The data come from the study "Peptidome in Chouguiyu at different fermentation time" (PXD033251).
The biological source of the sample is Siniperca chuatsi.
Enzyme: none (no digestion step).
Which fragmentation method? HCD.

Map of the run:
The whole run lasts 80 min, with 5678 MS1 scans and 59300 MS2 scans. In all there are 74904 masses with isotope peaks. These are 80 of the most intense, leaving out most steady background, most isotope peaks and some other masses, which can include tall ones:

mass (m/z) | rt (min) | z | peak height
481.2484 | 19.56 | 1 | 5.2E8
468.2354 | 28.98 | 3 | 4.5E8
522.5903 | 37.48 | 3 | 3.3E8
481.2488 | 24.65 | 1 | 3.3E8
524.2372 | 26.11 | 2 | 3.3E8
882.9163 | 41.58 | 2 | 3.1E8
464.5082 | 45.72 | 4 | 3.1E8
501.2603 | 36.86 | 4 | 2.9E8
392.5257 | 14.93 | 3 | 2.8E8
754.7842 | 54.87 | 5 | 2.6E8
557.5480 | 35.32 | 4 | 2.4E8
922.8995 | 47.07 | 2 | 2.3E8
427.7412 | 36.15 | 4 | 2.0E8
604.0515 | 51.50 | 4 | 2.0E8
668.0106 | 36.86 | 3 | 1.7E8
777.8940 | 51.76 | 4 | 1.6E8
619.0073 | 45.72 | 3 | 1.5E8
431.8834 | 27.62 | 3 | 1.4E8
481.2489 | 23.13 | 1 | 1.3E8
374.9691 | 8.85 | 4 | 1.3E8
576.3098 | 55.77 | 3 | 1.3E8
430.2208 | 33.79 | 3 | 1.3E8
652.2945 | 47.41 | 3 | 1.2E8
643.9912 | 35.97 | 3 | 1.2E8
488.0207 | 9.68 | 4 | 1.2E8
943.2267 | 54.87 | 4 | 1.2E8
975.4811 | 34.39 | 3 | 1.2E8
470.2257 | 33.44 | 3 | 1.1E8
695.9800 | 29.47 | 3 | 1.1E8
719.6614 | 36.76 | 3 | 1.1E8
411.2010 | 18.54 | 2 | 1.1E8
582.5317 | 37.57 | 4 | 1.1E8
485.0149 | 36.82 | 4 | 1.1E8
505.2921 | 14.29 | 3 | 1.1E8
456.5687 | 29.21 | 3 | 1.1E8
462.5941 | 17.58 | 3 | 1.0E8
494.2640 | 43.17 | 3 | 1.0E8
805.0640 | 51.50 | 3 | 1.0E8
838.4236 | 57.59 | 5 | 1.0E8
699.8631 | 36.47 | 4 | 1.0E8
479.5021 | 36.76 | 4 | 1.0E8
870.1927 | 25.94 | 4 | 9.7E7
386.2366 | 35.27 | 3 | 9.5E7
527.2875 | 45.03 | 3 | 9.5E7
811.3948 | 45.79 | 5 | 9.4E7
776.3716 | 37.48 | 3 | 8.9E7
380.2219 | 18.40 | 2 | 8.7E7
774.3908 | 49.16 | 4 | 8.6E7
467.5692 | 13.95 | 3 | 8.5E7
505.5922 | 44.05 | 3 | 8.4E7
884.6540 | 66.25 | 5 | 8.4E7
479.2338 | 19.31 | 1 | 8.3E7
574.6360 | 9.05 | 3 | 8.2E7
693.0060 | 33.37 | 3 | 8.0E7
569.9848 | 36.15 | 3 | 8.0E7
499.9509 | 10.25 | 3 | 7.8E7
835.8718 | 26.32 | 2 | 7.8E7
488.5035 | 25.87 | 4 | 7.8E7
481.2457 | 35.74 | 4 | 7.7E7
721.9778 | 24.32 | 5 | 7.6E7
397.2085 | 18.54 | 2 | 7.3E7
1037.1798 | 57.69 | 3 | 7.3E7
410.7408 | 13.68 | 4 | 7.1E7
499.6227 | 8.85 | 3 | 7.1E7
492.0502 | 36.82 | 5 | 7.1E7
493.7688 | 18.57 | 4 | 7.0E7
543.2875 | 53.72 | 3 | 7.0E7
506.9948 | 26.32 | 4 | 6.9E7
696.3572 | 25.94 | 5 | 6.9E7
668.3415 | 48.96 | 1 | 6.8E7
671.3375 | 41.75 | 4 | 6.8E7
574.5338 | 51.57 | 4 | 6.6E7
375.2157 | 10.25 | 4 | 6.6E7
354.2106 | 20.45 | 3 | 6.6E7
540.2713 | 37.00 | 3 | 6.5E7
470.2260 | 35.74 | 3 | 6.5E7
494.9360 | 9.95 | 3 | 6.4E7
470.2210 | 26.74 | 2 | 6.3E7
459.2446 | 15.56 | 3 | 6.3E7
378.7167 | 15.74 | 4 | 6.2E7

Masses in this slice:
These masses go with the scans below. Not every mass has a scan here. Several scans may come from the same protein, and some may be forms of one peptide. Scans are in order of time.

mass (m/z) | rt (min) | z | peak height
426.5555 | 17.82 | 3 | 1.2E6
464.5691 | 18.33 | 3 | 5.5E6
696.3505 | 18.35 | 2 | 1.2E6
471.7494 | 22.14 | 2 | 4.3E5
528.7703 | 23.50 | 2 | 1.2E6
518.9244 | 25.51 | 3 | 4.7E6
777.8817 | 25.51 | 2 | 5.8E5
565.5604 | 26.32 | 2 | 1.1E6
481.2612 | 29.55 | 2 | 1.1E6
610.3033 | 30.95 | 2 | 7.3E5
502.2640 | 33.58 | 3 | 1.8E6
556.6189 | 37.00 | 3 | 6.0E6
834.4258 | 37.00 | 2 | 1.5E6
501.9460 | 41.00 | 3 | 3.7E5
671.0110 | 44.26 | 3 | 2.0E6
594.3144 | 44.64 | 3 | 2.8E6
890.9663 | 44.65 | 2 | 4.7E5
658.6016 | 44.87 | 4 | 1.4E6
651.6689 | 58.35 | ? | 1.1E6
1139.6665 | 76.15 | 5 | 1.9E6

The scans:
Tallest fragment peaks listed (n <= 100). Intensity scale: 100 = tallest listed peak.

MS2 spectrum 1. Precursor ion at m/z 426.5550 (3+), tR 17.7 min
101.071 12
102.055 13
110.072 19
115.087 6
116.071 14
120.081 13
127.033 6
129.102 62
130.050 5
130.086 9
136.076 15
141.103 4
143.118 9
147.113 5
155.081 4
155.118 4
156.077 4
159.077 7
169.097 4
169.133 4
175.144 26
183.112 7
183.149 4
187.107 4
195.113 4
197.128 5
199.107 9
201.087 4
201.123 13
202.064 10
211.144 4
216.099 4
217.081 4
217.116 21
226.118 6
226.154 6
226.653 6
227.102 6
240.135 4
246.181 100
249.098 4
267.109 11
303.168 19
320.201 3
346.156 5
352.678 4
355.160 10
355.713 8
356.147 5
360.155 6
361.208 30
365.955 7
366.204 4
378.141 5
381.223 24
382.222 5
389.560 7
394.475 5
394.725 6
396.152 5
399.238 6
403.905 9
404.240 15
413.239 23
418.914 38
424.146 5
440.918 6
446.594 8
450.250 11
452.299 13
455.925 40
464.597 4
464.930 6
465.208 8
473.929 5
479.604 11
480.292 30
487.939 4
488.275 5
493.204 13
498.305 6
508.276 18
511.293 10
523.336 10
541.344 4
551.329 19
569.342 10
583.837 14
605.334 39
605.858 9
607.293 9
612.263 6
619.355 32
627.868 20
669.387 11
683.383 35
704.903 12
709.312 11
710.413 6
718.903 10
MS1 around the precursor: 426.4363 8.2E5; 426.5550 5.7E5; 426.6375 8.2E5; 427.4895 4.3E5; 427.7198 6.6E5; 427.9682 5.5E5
Shortlist:
1) ELRVAPEEHPT | fairly high, 95%
From: Skeletal muscle alpha-actin (Q6TKP3, Siniperca chuatsi)
Assignments:
m/z 102.055: a1
m/z 110.072: Imm-H
m/z 199.107: y2-H2O
m/z 217.116: y2
m/z 346.156: y6-H2O++
m/z 355.160: y6++
m/z 381.223: b3-H2O
m/z 399.238: b3
m/z 465.208: y4-H2O
m/z 480.292: b4-H2O
m/z 498.305: b4
m/z 541.344: a5
m/z 551.329: b5-H2O
m/z 569.342: b5
m/z 612.263: y5
m/z 709.312: y6

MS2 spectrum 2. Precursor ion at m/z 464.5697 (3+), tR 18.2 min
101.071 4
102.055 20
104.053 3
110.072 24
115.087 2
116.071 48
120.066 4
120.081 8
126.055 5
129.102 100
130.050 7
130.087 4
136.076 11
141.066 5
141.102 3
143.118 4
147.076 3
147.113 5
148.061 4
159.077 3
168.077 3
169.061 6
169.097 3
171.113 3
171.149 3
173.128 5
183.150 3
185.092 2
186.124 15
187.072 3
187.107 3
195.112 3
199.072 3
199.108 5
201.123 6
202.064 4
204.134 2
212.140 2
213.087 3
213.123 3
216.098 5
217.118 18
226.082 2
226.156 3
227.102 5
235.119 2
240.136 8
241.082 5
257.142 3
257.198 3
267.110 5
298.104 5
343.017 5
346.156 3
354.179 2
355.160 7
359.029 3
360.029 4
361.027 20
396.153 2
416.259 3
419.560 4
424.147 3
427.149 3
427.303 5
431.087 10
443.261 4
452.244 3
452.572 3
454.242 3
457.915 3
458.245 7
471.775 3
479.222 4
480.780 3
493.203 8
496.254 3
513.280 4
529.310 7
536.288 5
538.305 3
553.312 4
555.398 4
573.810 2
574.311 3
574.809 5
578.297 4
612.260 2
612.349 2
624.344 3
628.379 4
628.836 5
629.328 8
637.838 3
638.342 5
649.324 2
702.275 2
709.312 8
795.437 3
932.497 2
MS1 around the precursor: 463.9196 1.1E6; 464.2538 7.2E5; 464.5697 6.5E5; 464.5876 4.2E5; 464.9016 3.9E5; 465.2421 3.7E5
Compared with scan 1, this peptide measures about 114.04 Da heavier. Shared peaks include scan 1's y2, y5, y6 and y6++. Shifted by that mass: that scan's b3 to 513.280 (b4 here), b4 to 612.349 (b5 here).
Shortlist:
1) NELRVAPEEHPT | high, 99%
From: Skeletal muscle alpha-actin (Q6TKP3, Siniperca chuatsi)
Assignments:
m/z 102.055: y1-H2O
m/z 110.072: Imm-H
m/z 120.066: y1
m/z 199.108: y2-H2O
m/z 216.098: a2
m/z 217.118: y2
m/z 226.082: b2-H2O
m/z 257.142: b4++
m/z 346.156: y6-H2O++
m/z 354.179: y3
m/z 355.160: y6++
m/z 496.254: b4-NH3
m/z 513.280: b4
m/z 574.809: y10++
m/z 612.260: y5
m/z 612.349: b5
m/z 709.312: y6

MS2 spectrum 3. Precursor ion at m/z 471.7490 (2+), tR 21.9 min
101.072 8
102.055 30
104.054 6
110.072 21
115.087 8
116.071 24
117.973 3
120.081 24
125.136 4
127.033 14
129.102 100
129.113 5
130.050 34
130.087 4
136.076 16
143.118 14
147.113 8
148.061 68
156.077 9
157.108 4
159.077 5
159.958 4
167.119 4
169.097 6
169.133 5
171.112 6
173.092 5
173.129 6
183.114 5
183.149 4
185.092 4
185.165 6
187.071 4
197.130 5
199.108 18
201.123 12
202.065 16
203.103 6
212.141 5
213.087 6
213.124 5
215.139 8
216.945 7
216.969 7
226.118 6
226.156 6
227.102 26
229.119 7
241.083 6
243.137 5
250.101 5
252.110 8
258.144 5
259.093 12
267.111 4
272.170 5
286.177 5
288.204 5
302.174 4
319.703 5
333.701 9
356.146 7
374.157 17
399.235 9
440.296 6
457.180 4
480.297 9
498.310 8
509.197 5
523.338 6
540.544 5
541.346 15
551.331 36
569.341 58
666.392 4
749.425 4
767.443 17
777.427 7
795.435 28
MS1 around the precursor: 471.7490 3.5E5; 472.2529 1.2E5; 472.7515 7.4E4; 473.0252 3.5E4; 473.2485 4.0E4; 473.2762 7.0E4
Relative to scan 1, this peptide measures about 335.16 Da lighter. The peaks in common include scan 1's b3, b4 and b5. Moved by the same mass: scan 1's y6 to 374.157 (y3 here).
Shortlist:
1) ELRVAPEE | fairly high, 90%
From: Skeletal muscle alpha-actin (Q6TKP3, Siniperca chuatsi)
Assignments:
m/z 102.055: a1
m/z 129.113: Imm-R
m/z 130.050: y1-H2O
m/z 148.061: y1
m/z 215.139: a2
m/z 243.137: b2
m/z 259.093: y2-H2O
m/z 333.701: b6++
m/z 356.146: y3-H2O
m/z 374.157: y3
m/z 399.235: b3
m/z 440.296: int LRVA
m/z 480.297: b4-H2O
m/z 498.310: b4
m/z 541.346: a5
m/z 551.331: b5-H2O
m/z 569.341: b5
m/z 666.392: b6
m/z 767.443: a7
m/z 777.427: b7-H2O
m/z 795.435: b7

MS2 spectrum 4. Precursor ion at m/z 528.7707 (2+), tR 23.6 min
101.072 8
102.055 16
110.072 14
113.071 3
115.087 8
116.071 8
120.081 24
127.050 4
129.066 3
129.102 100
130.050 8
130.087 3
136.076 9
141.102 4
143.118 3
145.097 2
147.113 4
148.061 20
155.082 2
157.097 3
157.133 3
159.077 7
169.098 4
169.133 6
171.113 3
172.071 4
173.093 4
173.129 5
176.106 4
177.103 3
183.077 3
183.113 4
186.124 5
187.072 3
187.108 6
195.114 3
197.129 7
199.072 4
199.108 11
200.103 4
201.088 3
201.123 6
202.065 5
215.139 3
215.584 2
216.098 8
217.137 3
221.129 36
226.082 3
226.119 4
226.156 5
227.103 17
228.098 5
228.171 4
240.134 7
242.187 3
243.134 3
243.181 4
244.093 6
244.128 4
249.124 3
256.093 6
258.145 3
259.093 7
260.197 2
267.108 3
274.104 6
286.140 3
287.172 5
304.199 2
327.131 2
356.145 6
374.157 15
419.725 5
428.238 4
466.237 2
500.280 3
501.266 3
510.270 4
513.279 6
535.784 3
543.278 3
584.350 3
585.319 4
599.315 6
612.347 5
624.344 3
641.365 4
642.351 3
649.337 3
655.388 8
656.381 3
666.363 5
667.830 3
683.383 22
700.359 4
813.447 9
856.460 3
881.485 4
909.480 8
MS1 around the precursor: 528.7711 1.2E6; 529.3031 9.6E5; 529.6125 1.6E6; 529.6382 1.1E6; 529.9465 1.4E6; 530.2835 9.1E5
Against scan 3, this peptide measures about 114.04 Da heavier. The peaks in common include that scan's y1 and y3. Moved by the same mass: scan 3's b3 to 513.279 (b4 here), b4 to 612.347 (b5 here), b5 to 683.383 (b6 here), b7 to 909.480 (b8 here).
Shortlist:
1) NELRVAPEE | high, 99%
From: Skeletal muscle alpha-actin (Q6TKP3, Siniperca chuatsi)
Assignments:
m/z 102.055: Imm-E
m/z 130.050: y1-H2O
m/z 148.061: y1
m/z 216.098: a2
m/z 226.082: b2-H2O
m/z 244.093: b2
m/z 259.093: y2-H2O
m/z 356.145: y3-H2O
m/z 374.157: y3
m/z 513.279: b4
m/z 584.350: a5
m/z 612.347: b5
m/z 655.388: a6
m/z 666.363: b6-NH3
m/z 683.383: b6
m/z 700.359: y6
m/z 813.447: y7
m/z 881.485: a8
m/z 909.480: b8

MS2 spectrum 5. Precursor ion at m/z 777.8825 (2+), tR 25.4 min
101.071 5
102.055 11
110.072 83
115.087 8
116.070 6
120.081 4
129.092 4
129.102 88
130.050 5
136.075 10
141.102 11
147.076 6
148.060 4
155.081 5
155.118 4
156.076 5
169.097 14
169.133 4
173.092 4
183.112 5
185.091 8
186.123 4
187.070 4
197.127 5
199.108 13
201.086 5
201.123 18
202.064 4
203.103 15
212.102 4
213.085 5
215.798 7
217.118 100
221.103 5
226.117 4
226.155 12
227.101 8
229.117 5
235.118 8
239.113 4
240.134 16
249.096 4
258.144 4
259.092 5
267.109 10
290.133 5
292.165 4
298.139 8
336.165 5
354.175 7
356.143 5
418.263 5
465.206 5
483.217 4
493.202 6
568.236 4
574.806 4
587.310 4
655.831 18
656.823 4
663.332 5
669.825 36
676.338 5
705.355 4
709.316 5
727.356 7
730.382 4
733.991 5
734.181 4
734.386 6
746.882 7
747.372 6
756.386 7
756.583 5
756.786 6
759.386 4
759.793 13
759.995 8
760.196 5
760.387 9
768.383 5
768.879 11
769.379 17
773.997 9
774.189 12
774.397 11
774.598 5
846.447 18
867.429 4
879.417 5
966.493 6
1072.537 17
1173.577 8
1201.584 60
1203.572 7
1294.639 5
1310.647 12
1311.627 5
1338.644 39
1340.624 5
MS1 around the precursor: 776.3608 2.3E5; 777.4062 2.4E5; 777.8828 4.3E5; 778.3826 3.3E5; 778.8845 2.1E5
Relative to scan 2, the neutral mass is about 163.06 Da heavier. Recurring here: scan 2's y2, y3, y6 and y10++. Shifted by that mass: that scan's b4 to 676.338 (b5 here).
Shortlist:
1) YNELRVAPEEHPT | high, 99%
From: Skeletal muscle alpha-actin (Q6TKP3, Siniperca chuatsi)
Assignments:
m/z 102.055: y1-H2O
m/z 110.072: Imm-H
m/z 136.075: Imm-Y
m/z 141.102: int AP-CO
m/z 169.097: int AP
m/z 199.108: y2-H2O
m/z 217.118: y2
m/z 227.101: int PE
m/z 235.118: int HP
m/z 239.113: int EH-CO
m/z 249.096: int EH-H2O
m/z 259.092: int EE
m/z 267.109: int EH
m/z 298.139: int APE
m/z 336.165: y3-H2O
m/z 354.175: y3
m/z 356.143: int PEE
m/z 465.206: y4-H2O
m/z 483.217: y4
m/z 493.202: int PEEH
m/z 574.806: y10++
m/z 669.825: b11++
m/z 676.338: b5
m/z 709.316: y6
m/z 768.879: precursor-H2O++
m/z 769.379: precursor-H2O++ isotope
m/z 846.447: b7
m/z 879.417: y8
m/z 1072.537: b9
m/z 1201.584: b10
m/z 1310.647: a11
m/z 1338.644: b11

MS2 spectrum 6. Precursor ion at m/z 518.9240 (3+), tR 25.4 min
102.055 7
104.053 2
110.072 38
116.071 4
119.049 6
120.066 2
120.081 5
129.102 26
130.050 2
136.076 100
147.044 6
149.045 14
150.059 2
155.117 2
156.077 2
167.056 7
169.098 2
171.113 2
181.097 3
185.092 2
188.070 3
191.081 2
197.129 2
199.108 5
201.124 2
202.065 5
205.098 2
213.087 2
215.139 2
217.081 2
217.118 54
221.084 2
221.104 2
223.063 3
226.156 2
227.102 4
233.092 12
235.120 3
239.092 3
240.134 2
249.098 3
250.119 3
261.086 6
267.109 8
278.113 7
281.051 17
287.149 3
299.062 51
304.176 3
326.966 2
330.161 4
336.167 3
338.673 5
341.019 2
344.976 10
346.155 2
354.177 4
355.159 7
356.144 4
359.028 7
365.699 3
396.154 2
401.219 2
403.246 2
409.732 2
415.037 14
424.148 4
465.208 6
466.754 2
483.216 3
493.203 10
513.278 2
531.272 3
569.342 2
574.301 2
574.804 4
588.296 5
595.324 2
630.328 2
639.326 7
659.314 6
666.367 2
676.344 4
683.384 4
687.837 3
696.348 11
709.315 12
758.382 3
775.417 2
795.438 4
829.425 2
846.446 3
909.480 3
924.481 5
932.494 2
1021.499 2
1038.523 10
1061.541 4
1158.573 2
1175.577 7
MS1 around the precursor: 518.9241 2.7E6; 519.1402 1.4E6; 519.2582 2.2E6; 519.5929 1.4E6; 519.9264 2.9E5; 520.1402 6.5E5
The same neutral mass as scan 5, at another charge and at about the same time. The peaks in common include that scan's b5, b7, y2, y3, y4, y6 and y10++.
Shortlist:
1) YNELRVAPEEHPT | high, 99%
From: Skeletal muscle alpha-actin (Q6TKP3, Siniperca chuatsi)
Assignments:
m/z 102.055: y1-H2O
m/z 110.072: Imm-H
m/z 120.066: y1
m/z 136.076: Imm-Y
m/z 169.098: int AP
m/z 171.113: int VA
m/z 199.108: y2-H2O
m/z 217.118: y2
m/z 227.102: int PE
m/z 235.120: int HP
m/z 249.098: int EH-H2O
m/z 250.119: a2
m/z 261.086: b2-NH3
m/z 267.109: int EH
m/z 278.113: b2
m/z 330.161: b5-NH3++
m/z 336.167: y3-H2O
m/z 338.673: b5++
m/z 346.155: y6-H2O++
m/z 354.177: y3
m/z 355.159: y6++
m/z 356.144: int PEE
m/z 396.154: int EEH
m/z 465.208: y4-H2O
m/z 483.216: y4
m/z 493.203: int PEEH
m/z 513.278: int NELR
m/z 574.804: y10++
m/z 630.328: y11-H2O++
m/z 639.326: y11++
m/z 659.314: b5-NH3
m/z 676.344: b5
m/z 687.837: y12-NH3++
m/z 696.348: y12++
m/z 709.315: y6
m/z 758.382: b6-NH3
m/z 775.417: b6
m/z 829.425: b7-NH3
m/z 846.446: b7

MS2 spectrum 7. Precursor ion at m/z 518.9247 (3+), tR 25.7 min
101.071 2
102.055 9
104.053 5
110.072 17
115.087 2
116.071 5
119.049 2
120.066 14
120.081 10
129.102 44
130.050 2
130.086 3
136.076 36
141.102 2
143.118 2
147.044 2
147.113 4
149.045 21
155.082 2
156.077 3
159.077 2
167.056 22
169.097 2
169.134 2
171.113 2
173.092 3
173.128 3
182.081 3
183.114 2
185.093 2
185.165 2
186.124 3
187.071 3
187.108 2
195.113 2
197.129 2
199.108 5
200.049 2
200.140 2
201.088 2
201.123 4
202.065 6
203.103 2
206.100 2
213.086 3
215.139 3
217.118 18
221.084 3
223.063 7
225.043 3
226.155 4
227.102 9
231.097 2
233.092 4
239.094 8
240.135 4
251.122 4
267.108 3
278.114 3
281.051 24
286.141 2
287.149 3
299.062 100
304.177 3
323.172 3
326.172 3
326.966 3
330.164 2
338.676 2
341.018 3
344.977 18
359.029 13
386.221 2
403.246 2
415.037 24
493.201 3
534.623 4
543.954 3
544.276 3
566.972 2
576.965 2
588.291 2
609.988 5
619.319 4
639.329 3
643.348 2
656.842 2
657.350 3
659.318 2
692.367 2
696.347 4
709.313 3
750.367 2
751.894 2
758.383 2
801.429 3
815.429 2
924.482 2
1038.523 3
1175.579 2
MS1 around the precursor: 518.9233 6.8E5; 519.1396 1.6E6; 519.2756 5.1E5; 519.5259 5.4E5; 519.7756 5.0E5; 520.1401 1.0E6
Same precursor as scan 6 and at about the same time. Shared peaks include that scan's b2, b5++, y1, y2, y6, y11++ and y12++.
Shortlist:
1) YNELRVAPEEHPT | high, 99%
From: Skeletal muscle alpha-actin (Q6TKP3, Siniperca chuatsi)
Assignments:
m/z 102.055: y1-H2O
m/z 110.072: Imm-H
m/z 120.066: y1
m/z 136.076: Imm-Y
m/z 199.108: y2-H2O
m/z 217.118: y2
m/z 278.114: b2
m/z 330.164: b5-NH3++
m/z 338.676: b5++
m/z 639.329: y11++
m/z 659.318: b5-NH3
m/z 696.347: y12++
m/z 709.313: y6
m/z 758.383: b6-NH3

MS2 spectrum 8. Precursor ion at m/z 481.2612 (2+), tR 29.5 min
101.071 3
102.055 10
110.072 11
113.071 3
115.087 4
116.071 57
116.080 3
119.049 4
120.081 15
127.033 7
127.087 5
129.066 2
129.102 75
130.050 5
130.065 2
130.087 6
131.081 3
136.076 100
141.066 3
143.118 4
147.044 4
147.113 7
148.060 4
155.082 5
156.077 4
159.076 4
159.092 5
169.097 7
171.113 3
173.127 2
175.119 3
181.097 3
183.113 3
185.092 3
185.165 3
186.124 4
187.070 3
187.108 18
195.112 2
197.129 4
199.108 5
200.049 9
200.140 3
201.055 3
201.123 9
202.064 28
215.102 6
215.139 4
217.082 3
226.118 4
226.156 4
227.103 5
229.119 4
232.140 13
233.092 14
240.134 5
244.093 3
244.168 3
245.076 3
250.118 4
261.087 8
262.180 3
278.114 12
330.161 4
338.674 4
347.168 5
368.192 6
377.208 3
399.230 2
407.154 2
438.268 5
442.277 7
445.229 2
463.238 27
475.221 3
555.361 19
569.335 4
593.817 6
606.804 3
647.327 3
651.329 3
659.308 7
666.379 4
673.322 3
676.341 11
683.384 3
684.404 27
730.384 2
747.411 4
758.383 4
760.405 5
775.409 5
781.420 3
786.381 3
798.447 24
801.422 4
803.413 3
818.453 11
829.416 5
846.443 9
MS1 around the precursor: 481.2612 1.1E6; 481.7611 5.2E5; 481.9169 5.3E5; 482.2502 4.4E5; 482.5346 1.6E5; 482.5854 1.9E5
Relative to scan 6, this peptide measures about 593.24 Da lighter. Recurring here: scan 6's b2, b5, b5++, b6 and b7. Shifted by that mass: that scan's y6 to 116.071 (y1 here).
Shortlist:
1) YNELRVAP | high, 99%
From: Skeletal muscle alpha-actin (Q6TKP3, Siniperca chuatsi)
Assignments:
m/z 102.055: Imm-E
m/z 116.071: y1
m/z 136.076: Imm-Y
m/z 143.118: int VA-CO
m/z 169.097: y2-H2O
m/z 171.113: int VA
m/z 187.108: y2
m/z 244.093: int NE
m/z 250.118: a2
m/z 261.087: b2-NH3
m/z 278.114: b2
m/z 330.161: b5-NH3++
m/z 338.674: b5++
m/z 407.154: b3
m/z 442.277: y4
m/z 555.361: y5
m/z 659.308: b5-NH3
m/z 676.341: b5
m/z 684.404: y6
m/z 747.411: a6
m/z 758.383: b6-NH3
m/z 775.409: b6
m/z 781.420: y7-NH3
m/z 798.447: y7
m/z 818.453: a7
m/z 829.416: b7-NH3
m/z 846.443: b7

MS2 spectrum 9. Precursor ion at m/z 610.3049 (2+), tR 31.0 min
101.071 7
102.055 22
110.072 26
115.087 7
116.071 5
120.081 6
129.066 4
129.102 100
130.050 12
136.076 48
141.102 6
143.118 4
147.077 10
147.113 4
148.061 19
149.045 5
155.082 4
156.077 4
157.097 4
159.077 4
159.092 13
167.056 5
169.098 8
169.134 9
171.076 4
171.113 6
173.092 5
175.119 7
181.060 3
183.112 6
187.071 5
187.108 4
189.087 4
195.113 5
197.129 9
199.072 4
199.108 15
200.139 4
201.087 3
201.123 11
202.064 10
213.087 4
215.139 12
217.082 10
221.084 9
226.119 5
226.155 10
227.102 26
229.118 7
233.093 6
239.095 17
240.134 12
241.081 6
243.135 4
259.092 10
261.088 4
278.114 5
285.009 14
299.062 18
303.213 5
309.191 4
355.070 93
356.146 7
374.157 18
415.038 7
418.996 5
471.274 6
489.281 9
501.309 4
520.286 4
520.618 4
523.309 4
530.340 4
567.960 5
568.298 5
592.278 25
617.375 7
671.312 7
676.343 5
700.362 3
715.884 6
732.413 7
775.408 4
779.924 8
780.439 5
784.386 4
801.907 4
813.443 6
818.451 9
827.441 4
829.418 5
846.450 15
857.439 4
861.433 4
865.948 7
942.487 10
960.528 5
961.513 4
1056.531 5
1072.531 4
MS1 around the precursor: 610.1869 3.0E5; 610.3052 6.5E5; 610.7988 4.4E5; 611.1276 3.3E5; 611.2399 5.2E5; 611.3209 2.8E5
Compared with scan 4, this peptide measures about 163.07 Da heavier. Recurring here: scan 4's y1, y3, y6 and y7. Shifted by that mass: that scan's b4 to 676.343 (b5 here), b5 to 775.408 (b6 here), b6 to 846.450 (b7 here), b8 to 1072.531 (b9 here).
Shortlist:
1) YNELRVAPEE | high, 99%
From: Skeletal muscle alpha-actin (Q6TKP3, Siniperca chuatsi)
Assignments:
m/z 102.055: Imm-E
m/z 130.050: y1-H2O
m/z 136.076: Imm-Y
m/z 148.061: y1
m/z 259.092: y2-H2O
m/z 261.088: b2-NH3
m/z 278.114: b2
m/z 356.146: y3-H2O
m/z 374.157: y3
m/z 676.343: b5
m/z 700.362: y6
m/z 775.408: b6
m/z 813.443: y7
m/z 818.451: a7
m/z 829.418: b7-NH3
m/z 846.450: b7
m/z 942.487: y8
m/z 1056.531: y9
m/z 1072.531: b9

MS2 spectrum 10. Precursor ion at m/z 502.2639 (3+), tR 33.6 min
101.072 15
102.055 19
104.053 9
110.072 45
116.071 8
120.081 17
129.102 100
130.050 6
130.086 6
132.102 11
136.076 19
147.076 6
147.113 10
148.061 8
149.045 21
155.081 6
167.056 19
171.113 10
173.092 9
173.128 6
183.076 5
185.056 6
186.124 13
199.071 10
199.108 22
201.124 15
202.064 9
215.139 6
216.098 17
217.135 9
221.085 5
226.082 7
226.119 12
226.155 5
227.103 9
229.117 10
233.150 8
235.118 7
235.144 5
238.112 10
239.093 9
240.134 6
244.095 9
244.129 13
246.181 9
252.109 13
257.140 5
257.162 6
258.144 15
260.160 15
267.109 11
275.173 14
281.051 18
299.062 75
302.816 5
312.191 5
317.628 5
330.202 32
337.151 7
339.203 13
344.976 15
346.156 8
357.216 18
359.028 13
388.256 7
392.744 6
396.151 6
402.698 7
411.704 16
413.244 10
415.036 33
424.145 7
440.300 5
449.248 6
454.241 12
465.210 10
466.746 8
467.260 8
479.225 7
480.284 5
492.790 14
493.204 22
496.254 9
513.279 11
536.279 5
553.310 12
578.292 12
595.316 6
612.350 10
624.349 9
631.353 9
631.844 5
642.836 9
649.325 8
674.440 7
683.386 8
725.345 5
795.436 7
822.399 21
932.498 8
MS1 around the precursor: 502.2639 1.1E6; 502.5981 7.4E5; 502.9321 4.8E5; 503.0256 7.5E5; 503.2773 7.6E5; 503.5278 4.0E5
Against scan 2, the neutral mass is about 113.08 Da heavier. The peaks in common include that scan's b4, b4++ and b5. Moved by the same mass: that scan's y1 to 233.150 (y2 here), y2 to 330.202 (y3 here), y3 to 467.260 (y4 here), y5 to 725.345 (y6 here), y6 to 822.399 (y7 here).
Shortlist:
1) NELRVAPEEHPTL | high, 99%
From: Skeletal muscle alpha-actin (Q6TKP3, Siniperca chuatsi)
Assignments:
m/z 102.055: Imm-E
m/z 110.072: Imm-H
m/z 132.102: y1
m/z 215.139: y2-H2O
m/z 216.098: a2
m/z 226.082: b2-H2O
m/z 233.150: y2
m/z 244.095: b2
m/z 257.140: b4++
m/z 312.191: y3-H2O
m/z 330.202: y3
m/z 396.151: int EEH
m/z 402.698: y7-H2O++
m/z 411.704: y7++
m/z 440.300: int LRVA
m/z 449.248: y4-H2O
m/z 465.210: int EHPT
m/z 467.260: y4
m/z 493.204: int PEEH
m/z 496.254: precursor-H2O+++
m/z 513.279: b4
m/z 578.292: y5-H2O
m/z 595.316: b5-NH3
m/z 612.350: b5
m/z 631.353: y11++
m/z 683.386: b6
m/z 725.345: y6
m/z 822.399: y7

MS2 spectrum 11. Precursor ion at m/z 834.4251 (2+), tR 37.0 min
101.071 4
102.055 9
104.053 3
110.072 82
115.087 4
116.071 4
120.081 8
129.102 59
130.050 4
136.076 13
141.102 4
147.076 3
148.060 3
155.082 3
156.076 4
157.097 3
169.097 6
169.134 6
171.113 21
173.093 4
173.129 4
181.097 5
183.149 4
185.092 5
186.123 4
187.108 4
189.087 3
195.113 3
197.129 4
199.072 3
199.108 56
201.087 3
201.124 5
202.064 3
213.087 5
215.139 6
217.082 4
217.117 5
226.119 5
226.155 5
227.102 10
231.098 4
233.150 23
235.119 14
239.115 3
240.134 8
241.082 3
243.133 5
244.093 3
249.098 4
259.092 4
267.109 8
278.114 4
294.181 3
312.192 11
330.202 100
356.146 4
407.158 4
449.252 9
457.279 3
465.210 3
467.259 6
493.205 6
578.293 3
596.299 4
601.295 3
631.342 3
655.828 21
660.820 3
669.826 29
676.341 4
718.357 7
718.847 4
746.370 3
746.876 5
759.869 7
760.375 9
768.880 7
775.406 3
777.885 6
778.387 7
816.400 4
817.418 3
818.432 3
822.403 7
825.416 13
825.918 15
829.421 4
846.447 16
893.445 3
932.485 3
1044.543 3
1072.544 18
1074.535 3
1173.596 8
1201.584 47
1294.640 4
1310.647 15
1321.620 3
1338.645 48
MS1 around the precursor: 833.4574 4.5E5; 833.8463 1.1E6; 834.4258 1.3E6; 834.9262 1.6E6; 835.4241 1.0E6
Relative to scan 7, the neutral mass is about 113.08 Da heavier. Recurring here: that scan's b2. Shifted by that mass: that scan's y1 to 233.150 (y2 here), y2 to 330.202 (y3 here), y6 to 822.403 (y7 here).
Shortlist:
1) YNELRVAPEEHPTL | high, 99%
From: Skeletal muscle alpha-actin (Q6TKP3, Siniperca chuatsi)
Assignments:
m/z 102.055: Imm-E
m/z 110.072: Imm-H
m/z 136.076: Imm-Y
m/z 141.102: int AP-CO
m/z 169.097: int AP
m/z 171.113: int VA
m/z 181.097: int PT-H2O
m/z 199.108: int PT
m/z 215.139: y2-H2O
m/z 227.102: int PE
m/z 231.098: int EE-CO
m/z 233.150: y2
m/z 235.119: int HP
m/z 239.115: int EH-CO
m/z 241.082: int EE-H2O
m/z 243.133: int EL
m/z 244.093: int NE
m/z 249.098: int EH-H2O
m/z 259.092: int EE
m/z 267.109: int EH
m/z 278.114: b2
m/z 312.192: y3-H2O
m/z 330.202: y3
m/z 356.146: int PEE
m/z 407.158: b3
m/z 449.252: y4-H2O
m/z 465.210: int EHPT
m/z 467.259: y4
m/z 493.205: int PEEH
m/z 578.293: y5-H2O
m/z 596.299: y5
m/z 601.295: b10++
m/z 631.342: y11++
m/z 660.820: b11-H2O++
m/z 669.826: b11++
m/z 676.341: b5
m/z 718.357: b12++
m/z 759.869: b13-H2O++
m/z 760.375: b13-H2O++ isotope
m/z 768.880: b13++
m/z 775.406: b6
m/z 822.403: y7
m/z 825.416: precursor-H2O++
m/z 825.918: precursor-NH3++
m/z 829.421: b7-NH3
m/z 846.447: b7
m/z 893.445: y8
m/z 1044.543: a9
m/z 1072.544: b9
m/z 1173.596: a10
m/z 1201.584: b10
m/z 1310.647: a11
m/z 1321.620: b11-NH3
m/z 1338.645: b11

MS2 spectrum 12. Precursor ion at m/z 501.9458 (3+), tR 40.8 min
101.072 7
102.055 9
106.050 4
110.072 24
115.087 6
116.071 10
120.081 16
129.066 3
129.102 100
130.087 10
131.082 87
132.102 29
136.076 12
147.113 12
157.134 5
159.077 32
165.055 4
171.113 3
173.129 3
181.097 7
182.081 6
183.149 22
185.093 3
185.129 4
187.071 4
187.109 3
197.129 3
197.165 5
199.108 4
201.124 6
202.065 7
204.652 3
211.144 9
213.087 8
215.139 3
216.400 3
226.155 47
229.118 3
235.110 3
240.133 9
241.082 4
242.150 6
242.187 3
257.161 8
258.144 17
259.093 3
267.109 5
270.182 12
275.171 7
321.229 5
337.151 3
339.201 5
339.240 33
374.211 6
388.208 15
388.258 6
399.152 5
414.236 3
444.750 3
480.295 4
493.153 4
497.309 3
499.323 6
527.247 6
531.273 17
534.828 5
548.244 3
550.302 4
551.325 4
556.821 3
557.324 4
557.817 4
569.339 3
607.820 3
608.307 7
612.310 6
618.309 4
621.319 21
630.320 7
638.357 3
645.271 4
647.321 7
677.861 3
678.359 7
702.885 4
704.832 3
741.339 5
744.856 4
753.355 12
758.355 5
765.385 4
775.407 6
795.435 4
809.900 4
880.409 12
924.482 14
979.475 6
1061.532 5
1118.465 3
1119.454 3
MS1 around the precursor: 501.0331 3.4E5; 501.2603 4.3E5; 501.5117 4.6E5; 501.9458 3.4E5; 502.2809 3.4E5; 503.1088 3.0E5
Shortlist:
1) ELRVAPEEHPTLL | high, 99%
From: Skeletal muscle alpha-actin (Q6TKP3, Siniperca chuatsi)
Assignments:
m/z 102.055: a1
m/z 110.072: Imm-H
m/z 132.102: y1
m/z 215.139: a2
m/z 480.295: b4-H2O
m/z 531.273: b9++
m/z 551.325: b5-H2O
m/z 569.339: b5
m/z 621.319: b11-H2O++
m/z 630.320: b11++
m/z 677.861: b12-H2O++
m/z 678.359: b12-NH3++
m/z 795.435: b7
m/z 924.482: b8
m/z 1061.532: b9

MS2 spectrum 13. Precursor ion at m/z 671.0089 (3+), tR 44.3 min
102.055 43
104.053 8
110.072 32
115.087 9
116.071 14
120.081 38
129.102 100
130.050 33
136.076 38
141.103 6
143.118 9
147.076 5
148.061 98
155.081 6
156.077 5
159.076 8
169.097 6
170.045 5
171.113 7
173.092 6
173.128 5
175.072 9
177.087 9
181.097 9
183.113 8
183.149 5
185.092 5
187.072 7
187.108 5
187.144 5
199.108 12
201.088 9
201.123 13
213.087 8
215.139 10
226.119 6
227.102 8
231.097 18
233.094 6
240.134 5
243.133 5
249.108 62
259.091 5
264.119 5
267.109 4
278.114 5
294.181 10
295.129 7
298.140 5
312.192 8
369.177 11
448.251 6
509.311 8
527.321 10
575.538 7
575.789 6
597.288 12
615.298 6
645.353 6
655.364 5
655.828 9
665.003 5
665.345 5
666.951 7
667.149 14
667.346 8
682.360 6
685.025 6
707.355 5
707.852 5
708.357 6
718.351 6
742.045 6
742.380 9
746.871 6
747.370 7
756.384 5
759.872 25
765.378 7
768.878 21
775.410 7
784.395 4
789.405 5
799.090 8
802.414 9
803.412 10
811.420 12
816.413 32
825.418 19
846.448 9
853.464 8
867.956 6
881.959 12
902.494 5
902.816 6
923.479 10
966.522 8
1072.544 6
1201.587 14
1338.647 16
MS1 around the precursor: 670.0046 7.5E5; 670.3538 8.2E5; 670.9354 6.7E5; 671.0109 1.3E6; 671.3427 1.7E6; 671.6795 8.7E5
Against scan 11, the neutral mass is about 343.17 Da heavier. Recurring here: that scan's b2, b6, b7, b9, b10, b11, b12++ and b13++.
Shortlist:
1) YNELRVAPEEHPTLLTE | high, 99%
From: Skeletal muscle alpha-actin (Q6TKP3, Siniperca chuatsi)
Assignments:
m/z 102.055: Imm-E
m/z 110.072: Imm-H
m/z 130.050: y1-H2O
m/z 136.076: Imm-Y
m/z 148.061: y1
m/z 231.097: y2-H2O
m/z 249.108: y2
m/z 278.114: b2
m/z 294.181: int PTL-H2O
m/z 298.140: int APE
m/z 312.192: int PTL
m/z 655.364: y6-H2O
m/z 665.003: precursor-H2O+++
m/z 718.351: b12++
m/z 759.872: b13-H2O++
m/z 768.878: b13++
m/z 775.410: b6
m/z 816.413: b14-H2O++
m/z 825.418: b14++
m/z 846.448: b7
m/z 881.959: b15++
m/z 923.479: b16-H2O++
m/z 1072.544: b9
m/z 1201.587: b10
m/z 1338.647: b11

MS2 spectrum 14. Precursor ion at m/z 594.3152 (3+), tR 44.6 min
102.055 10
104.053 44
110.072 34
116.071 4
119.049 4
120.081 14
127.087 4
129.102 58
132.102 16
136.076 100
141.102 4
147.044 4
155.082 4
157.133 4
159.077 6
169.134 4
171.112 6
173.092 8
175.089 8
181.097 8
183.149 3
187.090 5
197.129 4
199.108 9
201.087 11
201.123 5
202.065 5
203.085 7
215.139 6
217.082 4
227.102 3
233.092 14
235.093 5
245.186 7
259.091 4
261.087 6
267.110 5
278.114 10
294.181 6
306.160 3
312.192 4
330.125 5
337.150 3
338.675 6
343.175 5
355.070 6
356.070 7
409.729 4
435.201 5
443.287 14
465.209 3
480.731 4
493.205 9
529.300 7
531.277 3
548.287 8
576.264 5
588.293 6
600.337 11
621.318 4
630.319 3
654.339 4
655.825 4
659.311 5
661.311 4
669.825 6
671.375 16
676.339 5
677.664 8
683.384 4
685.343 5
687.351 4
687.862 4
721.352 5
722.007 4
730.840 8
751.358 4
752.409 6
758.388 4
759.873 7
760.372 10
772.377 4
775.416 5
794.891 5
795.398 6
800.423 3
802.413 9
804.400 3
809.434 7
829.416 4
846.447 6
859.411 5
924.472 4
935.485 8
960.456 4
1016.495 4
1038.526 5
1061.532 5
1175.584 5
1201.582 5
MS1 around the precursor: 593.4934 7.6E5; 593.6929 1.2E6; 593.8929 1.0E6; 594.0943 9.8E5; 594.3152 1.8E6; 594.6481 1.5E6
Against scan 11, this peptide measures about 113.09 Da heavier. Recurring here: scan 11's b2, b5, b6, b7, b10 and b11++. Shifted by that mass: scan 11's y3 to 443.287 (y4 here), y7 to 935.485 (y8 here).
Shortlist:
1) YNELRVAPEEHPTLL | high, 99%
From: Skeletal muscle alpha-actin (Q6TKP3, Siniperca chuatsi)
Assignments:
m/z 102.055: Imm-E
m/z 110.072: Imm-H
m/z 132.102: y1
m/z 136.076: Imm-Y
m/z 245.186: y2
m/z 261.087: b2-NH3
m/z 278.114: b2
m/z 294.181: int PTL-H2O
m/z 312.192: int PTL
m/z 338.675: b5++
m/z 443.287: y4
m/z 465.209: int EHPT
m/z 493.205: int PEEH
m/z 659.311: b5-NH3
m/z 661.311: b11-NH3++
m/z 669.825: b11++
m/z 676.339: b5
m/z 752.409: y13++
m/z 758.388: b6-NH3
m/z 759.873: b13-H2O++
m/z 760.372: b13-H2O++ isotope
m/z 775.416: b6
m/z 800.423: y14-H2O++
m/z 809.434: y14++
m/z 829.416: b7-NH3
m/z 846.447: b7
m/z 935.485: y8
m/z 1201.582: b10

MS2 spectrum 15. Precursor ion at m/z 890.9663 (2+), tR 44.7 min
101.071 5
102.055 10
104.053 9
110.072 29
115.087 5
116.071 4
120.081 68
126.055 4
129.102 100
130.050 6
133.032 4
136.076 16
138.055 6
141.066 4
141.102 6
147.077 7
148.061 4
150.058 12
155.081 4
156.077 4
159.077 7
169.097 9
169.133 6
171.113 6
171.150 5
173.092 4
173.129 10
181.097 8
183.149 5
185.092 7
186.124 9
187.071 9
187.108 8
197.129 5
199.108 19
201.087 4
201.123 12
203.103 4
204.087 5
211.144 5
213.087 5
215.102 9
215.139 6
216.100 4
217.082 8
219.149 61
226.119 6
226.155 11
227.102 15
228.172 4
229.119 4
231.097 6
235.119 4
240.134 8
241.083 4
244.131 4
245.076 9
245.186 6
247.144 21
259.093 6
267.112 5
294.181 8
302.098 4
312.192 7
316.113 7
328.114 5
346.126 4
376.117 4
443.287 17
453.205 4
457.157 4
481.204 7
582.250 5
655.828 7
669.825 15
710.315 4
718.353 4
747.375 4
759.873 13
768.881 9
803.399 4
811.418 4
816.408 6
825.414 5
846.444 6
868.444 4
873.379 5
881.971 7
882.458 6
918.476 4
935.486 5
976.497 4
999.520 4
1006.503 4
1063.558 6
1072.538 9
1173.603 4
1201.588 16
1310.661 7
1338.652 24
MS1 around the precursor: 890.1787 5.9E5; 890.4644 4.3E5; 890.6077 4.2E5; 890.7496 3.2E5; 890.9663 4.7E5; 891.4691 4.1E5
The same neutral mass as scan 14, in a different charge state and at about the same time. Shared peaks include scan 14's b7, b10, b11++, y2, y4 and y8.
Shortlist:
1) YNELRVAPEEHPTLL | high, 99%
From: Skeletal muscle alpha-actin (Q6TKP3, Siniperca chuatsi)
Assignments:
m/z 102.055: Imm-E
m/z 110.072: Imm-H
m/z 136.076: Imm-Y
m/z 245.186: y2
m/z 294.181: int PTL-H2O
m/z 312.192: int PTL
m/z 443.287: y4
m/z 669.825: b11++
m/z 718.353: b12++
m/z 759.873: b13-H2O++
m/z 768.881: b13++
m/z 816.408: b14-H2O++
m/z 825.414: b14++
m/z 846.444: b7
m/z 881.971: precursor-H2O++
m/z 882.458: precursor-NH3++
m/z 935.486: y8
m/z 1006.503: y9
m/z 1072.538: b9
m/z 1201.588: b10
m/z 1338.652: b11

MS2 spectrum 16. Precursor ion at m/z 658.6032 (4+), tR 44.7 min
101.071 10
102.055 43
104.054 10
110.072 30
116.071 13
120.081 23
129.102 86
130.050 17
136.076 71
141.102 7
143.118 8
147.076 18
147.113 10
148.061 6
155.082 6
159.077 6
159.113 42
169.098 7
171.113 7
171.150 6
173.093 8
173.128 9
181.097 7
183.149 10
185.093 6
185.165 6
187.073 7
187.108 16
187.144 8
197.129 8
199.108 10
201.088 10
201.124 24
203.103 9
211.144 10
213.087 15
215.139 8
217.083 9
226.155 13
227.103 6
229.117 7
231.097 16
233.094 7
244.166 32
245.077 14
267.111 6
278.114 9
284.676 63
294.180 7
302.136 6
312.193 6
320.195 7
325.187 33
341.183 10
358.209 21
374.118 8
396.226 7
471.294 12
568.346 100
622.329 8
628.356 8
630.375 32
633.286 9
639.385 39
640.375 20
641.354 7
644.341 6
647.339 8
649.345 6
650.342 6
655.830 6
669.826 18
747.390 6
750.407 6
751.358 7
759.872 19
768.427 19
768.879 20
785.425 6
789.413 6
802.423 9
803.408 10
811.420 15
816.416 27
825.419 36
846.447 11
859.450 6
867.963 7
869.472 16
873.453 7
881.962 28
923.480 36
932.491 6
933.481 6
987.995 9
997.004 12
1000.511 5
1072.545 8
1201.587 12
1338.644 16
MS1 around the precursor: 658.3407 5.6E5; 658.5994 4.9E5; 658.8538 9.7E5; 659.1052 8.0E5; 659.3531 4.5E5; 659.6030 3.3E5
Against scan 13, this peptide measures about 620.38 Da heavier. Recurring here: that scan's b2, b7, b9, b10, b11, b13++, b14++ and b15++. Shifted by that mass: that scan's y1 to 768.427 (y7 here), y2 to 869.472 (y8 here).
Shortlist:
1) YNELRVAPEEHPTLLTEAPLNPK | high, 99%
From: Skeletal muscle alpha-actin (Q6TKP3, Siniperca chuatsi)
Assignments:
m/z 102.055: Imm-E
m/z 110.072: Imm-H
m/z 129.102: y1-H2O
m/z 136.076: Imm-Y
m/z 141.102: int AP-CO
m/z 143.118: int VA-CO
m/z 147.113: y1
m/z 169.098: int AP
m/z 171.113: int VA
m/z 173.093: int EA-CO
m/z 181.097: int PT-H2O
m/z 183.149: int PL-CO
m/z 187.144: int TL-CO
m/z 197.129: int TL-H2O
m/z 199.108: int PT
m/z 201.088: int EA
m/z 203.103: int TE-CO
m/z 211.144: int PL
m/z 213.087: int TE-H2O
m/z 215.139: int TL
m/z 226.155: y2-H2O
m/z 227.103: int PE
m/z 231.097: int TE
m/z 244.166: y2
m/z 267.111: int EH
m/z 278.114: b2
m/z 284.676: y5++
m/z 294.180: int PTL-H2O
m/z 302.136: int TEA
m/z 312.193: int PTL
m/z 320.195: y6++
m/z 325.187: int PLN
m/z 341.183: y3-NH3
m/z 358.209: y3
m/z 396.226: int APLN
m/z 471.294: y4
m/z 568.346: y5
m/z 639.385: y6
m/z 669.826: b11++
m/z 759.872: b13-H2O++
m/z 768.427: y7
m/z 768.879: b13++
m/z 785.425: y21+++
m/z 816.416: b14-H2O++
m/z 825.419: b14++
m/z 846.447: b7
m/z 869.472: y8
m/z 873.453: b15-NH3++
m/z 881.962: b15++
m/z 923.480: b16-H2O++
m/z 932.491: b16++
m/z 987.995: b17-H2O++
m/z 997.004: b17++
m/z 1072.545: b9
m/z 1201.587: b10
m/z 1338.644: b11

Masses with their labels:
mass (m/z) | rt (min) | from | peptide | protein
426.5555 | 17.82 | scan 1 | ELRVAPEEHPT | Skeletal muscle alpha-actin (Q6TKP3)
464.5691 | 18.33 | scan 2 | NELRVAPEEHPT | Skeletal muscle alpha-actin (Q6TKP3)
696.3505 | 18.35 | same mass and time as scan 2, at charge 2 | NELRVAPEEHPT | Skeletal muscle alpha-actin (Q6TKP3)
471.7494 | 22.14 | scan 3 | ELRVAPEE | Skeletal muscle alpha-actin (Q6TKP3)
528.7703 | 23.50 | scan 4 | NELRVAPEE | Skeletal muscle alpha-actin (Q6TKP3)
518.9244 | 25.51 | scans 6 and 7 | YNELRVAPEEHPT | Skeletal muscle alpha-actin (Q6TKP3)
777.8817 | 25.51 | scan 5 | YNELRVAPEEHPT | Skeletal muscle alpha-actin (Q6TKP3)
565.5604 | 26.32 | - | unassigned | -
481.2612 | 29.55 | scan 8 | YNELRVAP | Skeletal muscle alpha-actin (Q6TKP3)
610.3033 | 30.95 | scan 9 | YNELRVAPEE | Skeletal muscle alpha-actin (Q6TKP3)
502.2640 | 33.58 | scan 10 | NELRVAPEEHPTL | Skeletal muscle alpha-actin (Q6TKP3)
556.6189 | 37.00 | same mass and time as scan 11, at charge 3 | YNELRVAPEEHPTL | Skeletal muscle alpha-actin (Q6TKP3)
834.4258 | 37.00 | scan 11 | YNELRVAPEEHPTL | Skeletal muscle alpha-actin (Q6TKP3)
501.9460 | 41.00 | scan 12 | ELRVAPEEHPTLL | Skeletal muscle alpha-actin (Q6TKP3)
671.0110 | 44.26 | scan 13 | YNELRVAPEEHPTLLTE | Skeletal muscle alpha-actin (Q6TKP3)
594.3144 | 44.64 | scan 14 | YNELRVAPEEHPTLL | Skeletal muscle alpha-actin (Q6TKP3)
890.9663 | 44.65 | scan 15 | YNELRVAPEEHPTLL | Skeletal muscle alpha-actin (Q6TKP3)
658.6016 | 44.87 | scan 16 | YNELRVAPEEHPTLLTEAPLNPK | Skeletal muscle alpha-actin (Q6TKP3)
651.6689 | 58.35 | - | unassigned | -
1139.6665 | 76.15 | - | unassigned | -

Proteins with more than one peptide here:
- Scans 1, 2, 3, 4, 5, 6, 7, 8, 9, 10, 11, 12, 13, 14, 15 and 16: 13 peptides of Skeletal muscle alpha-actin (Q6TKP3, Siniperca chuatsi). These scans cover residues 93-115 of its 377 residues.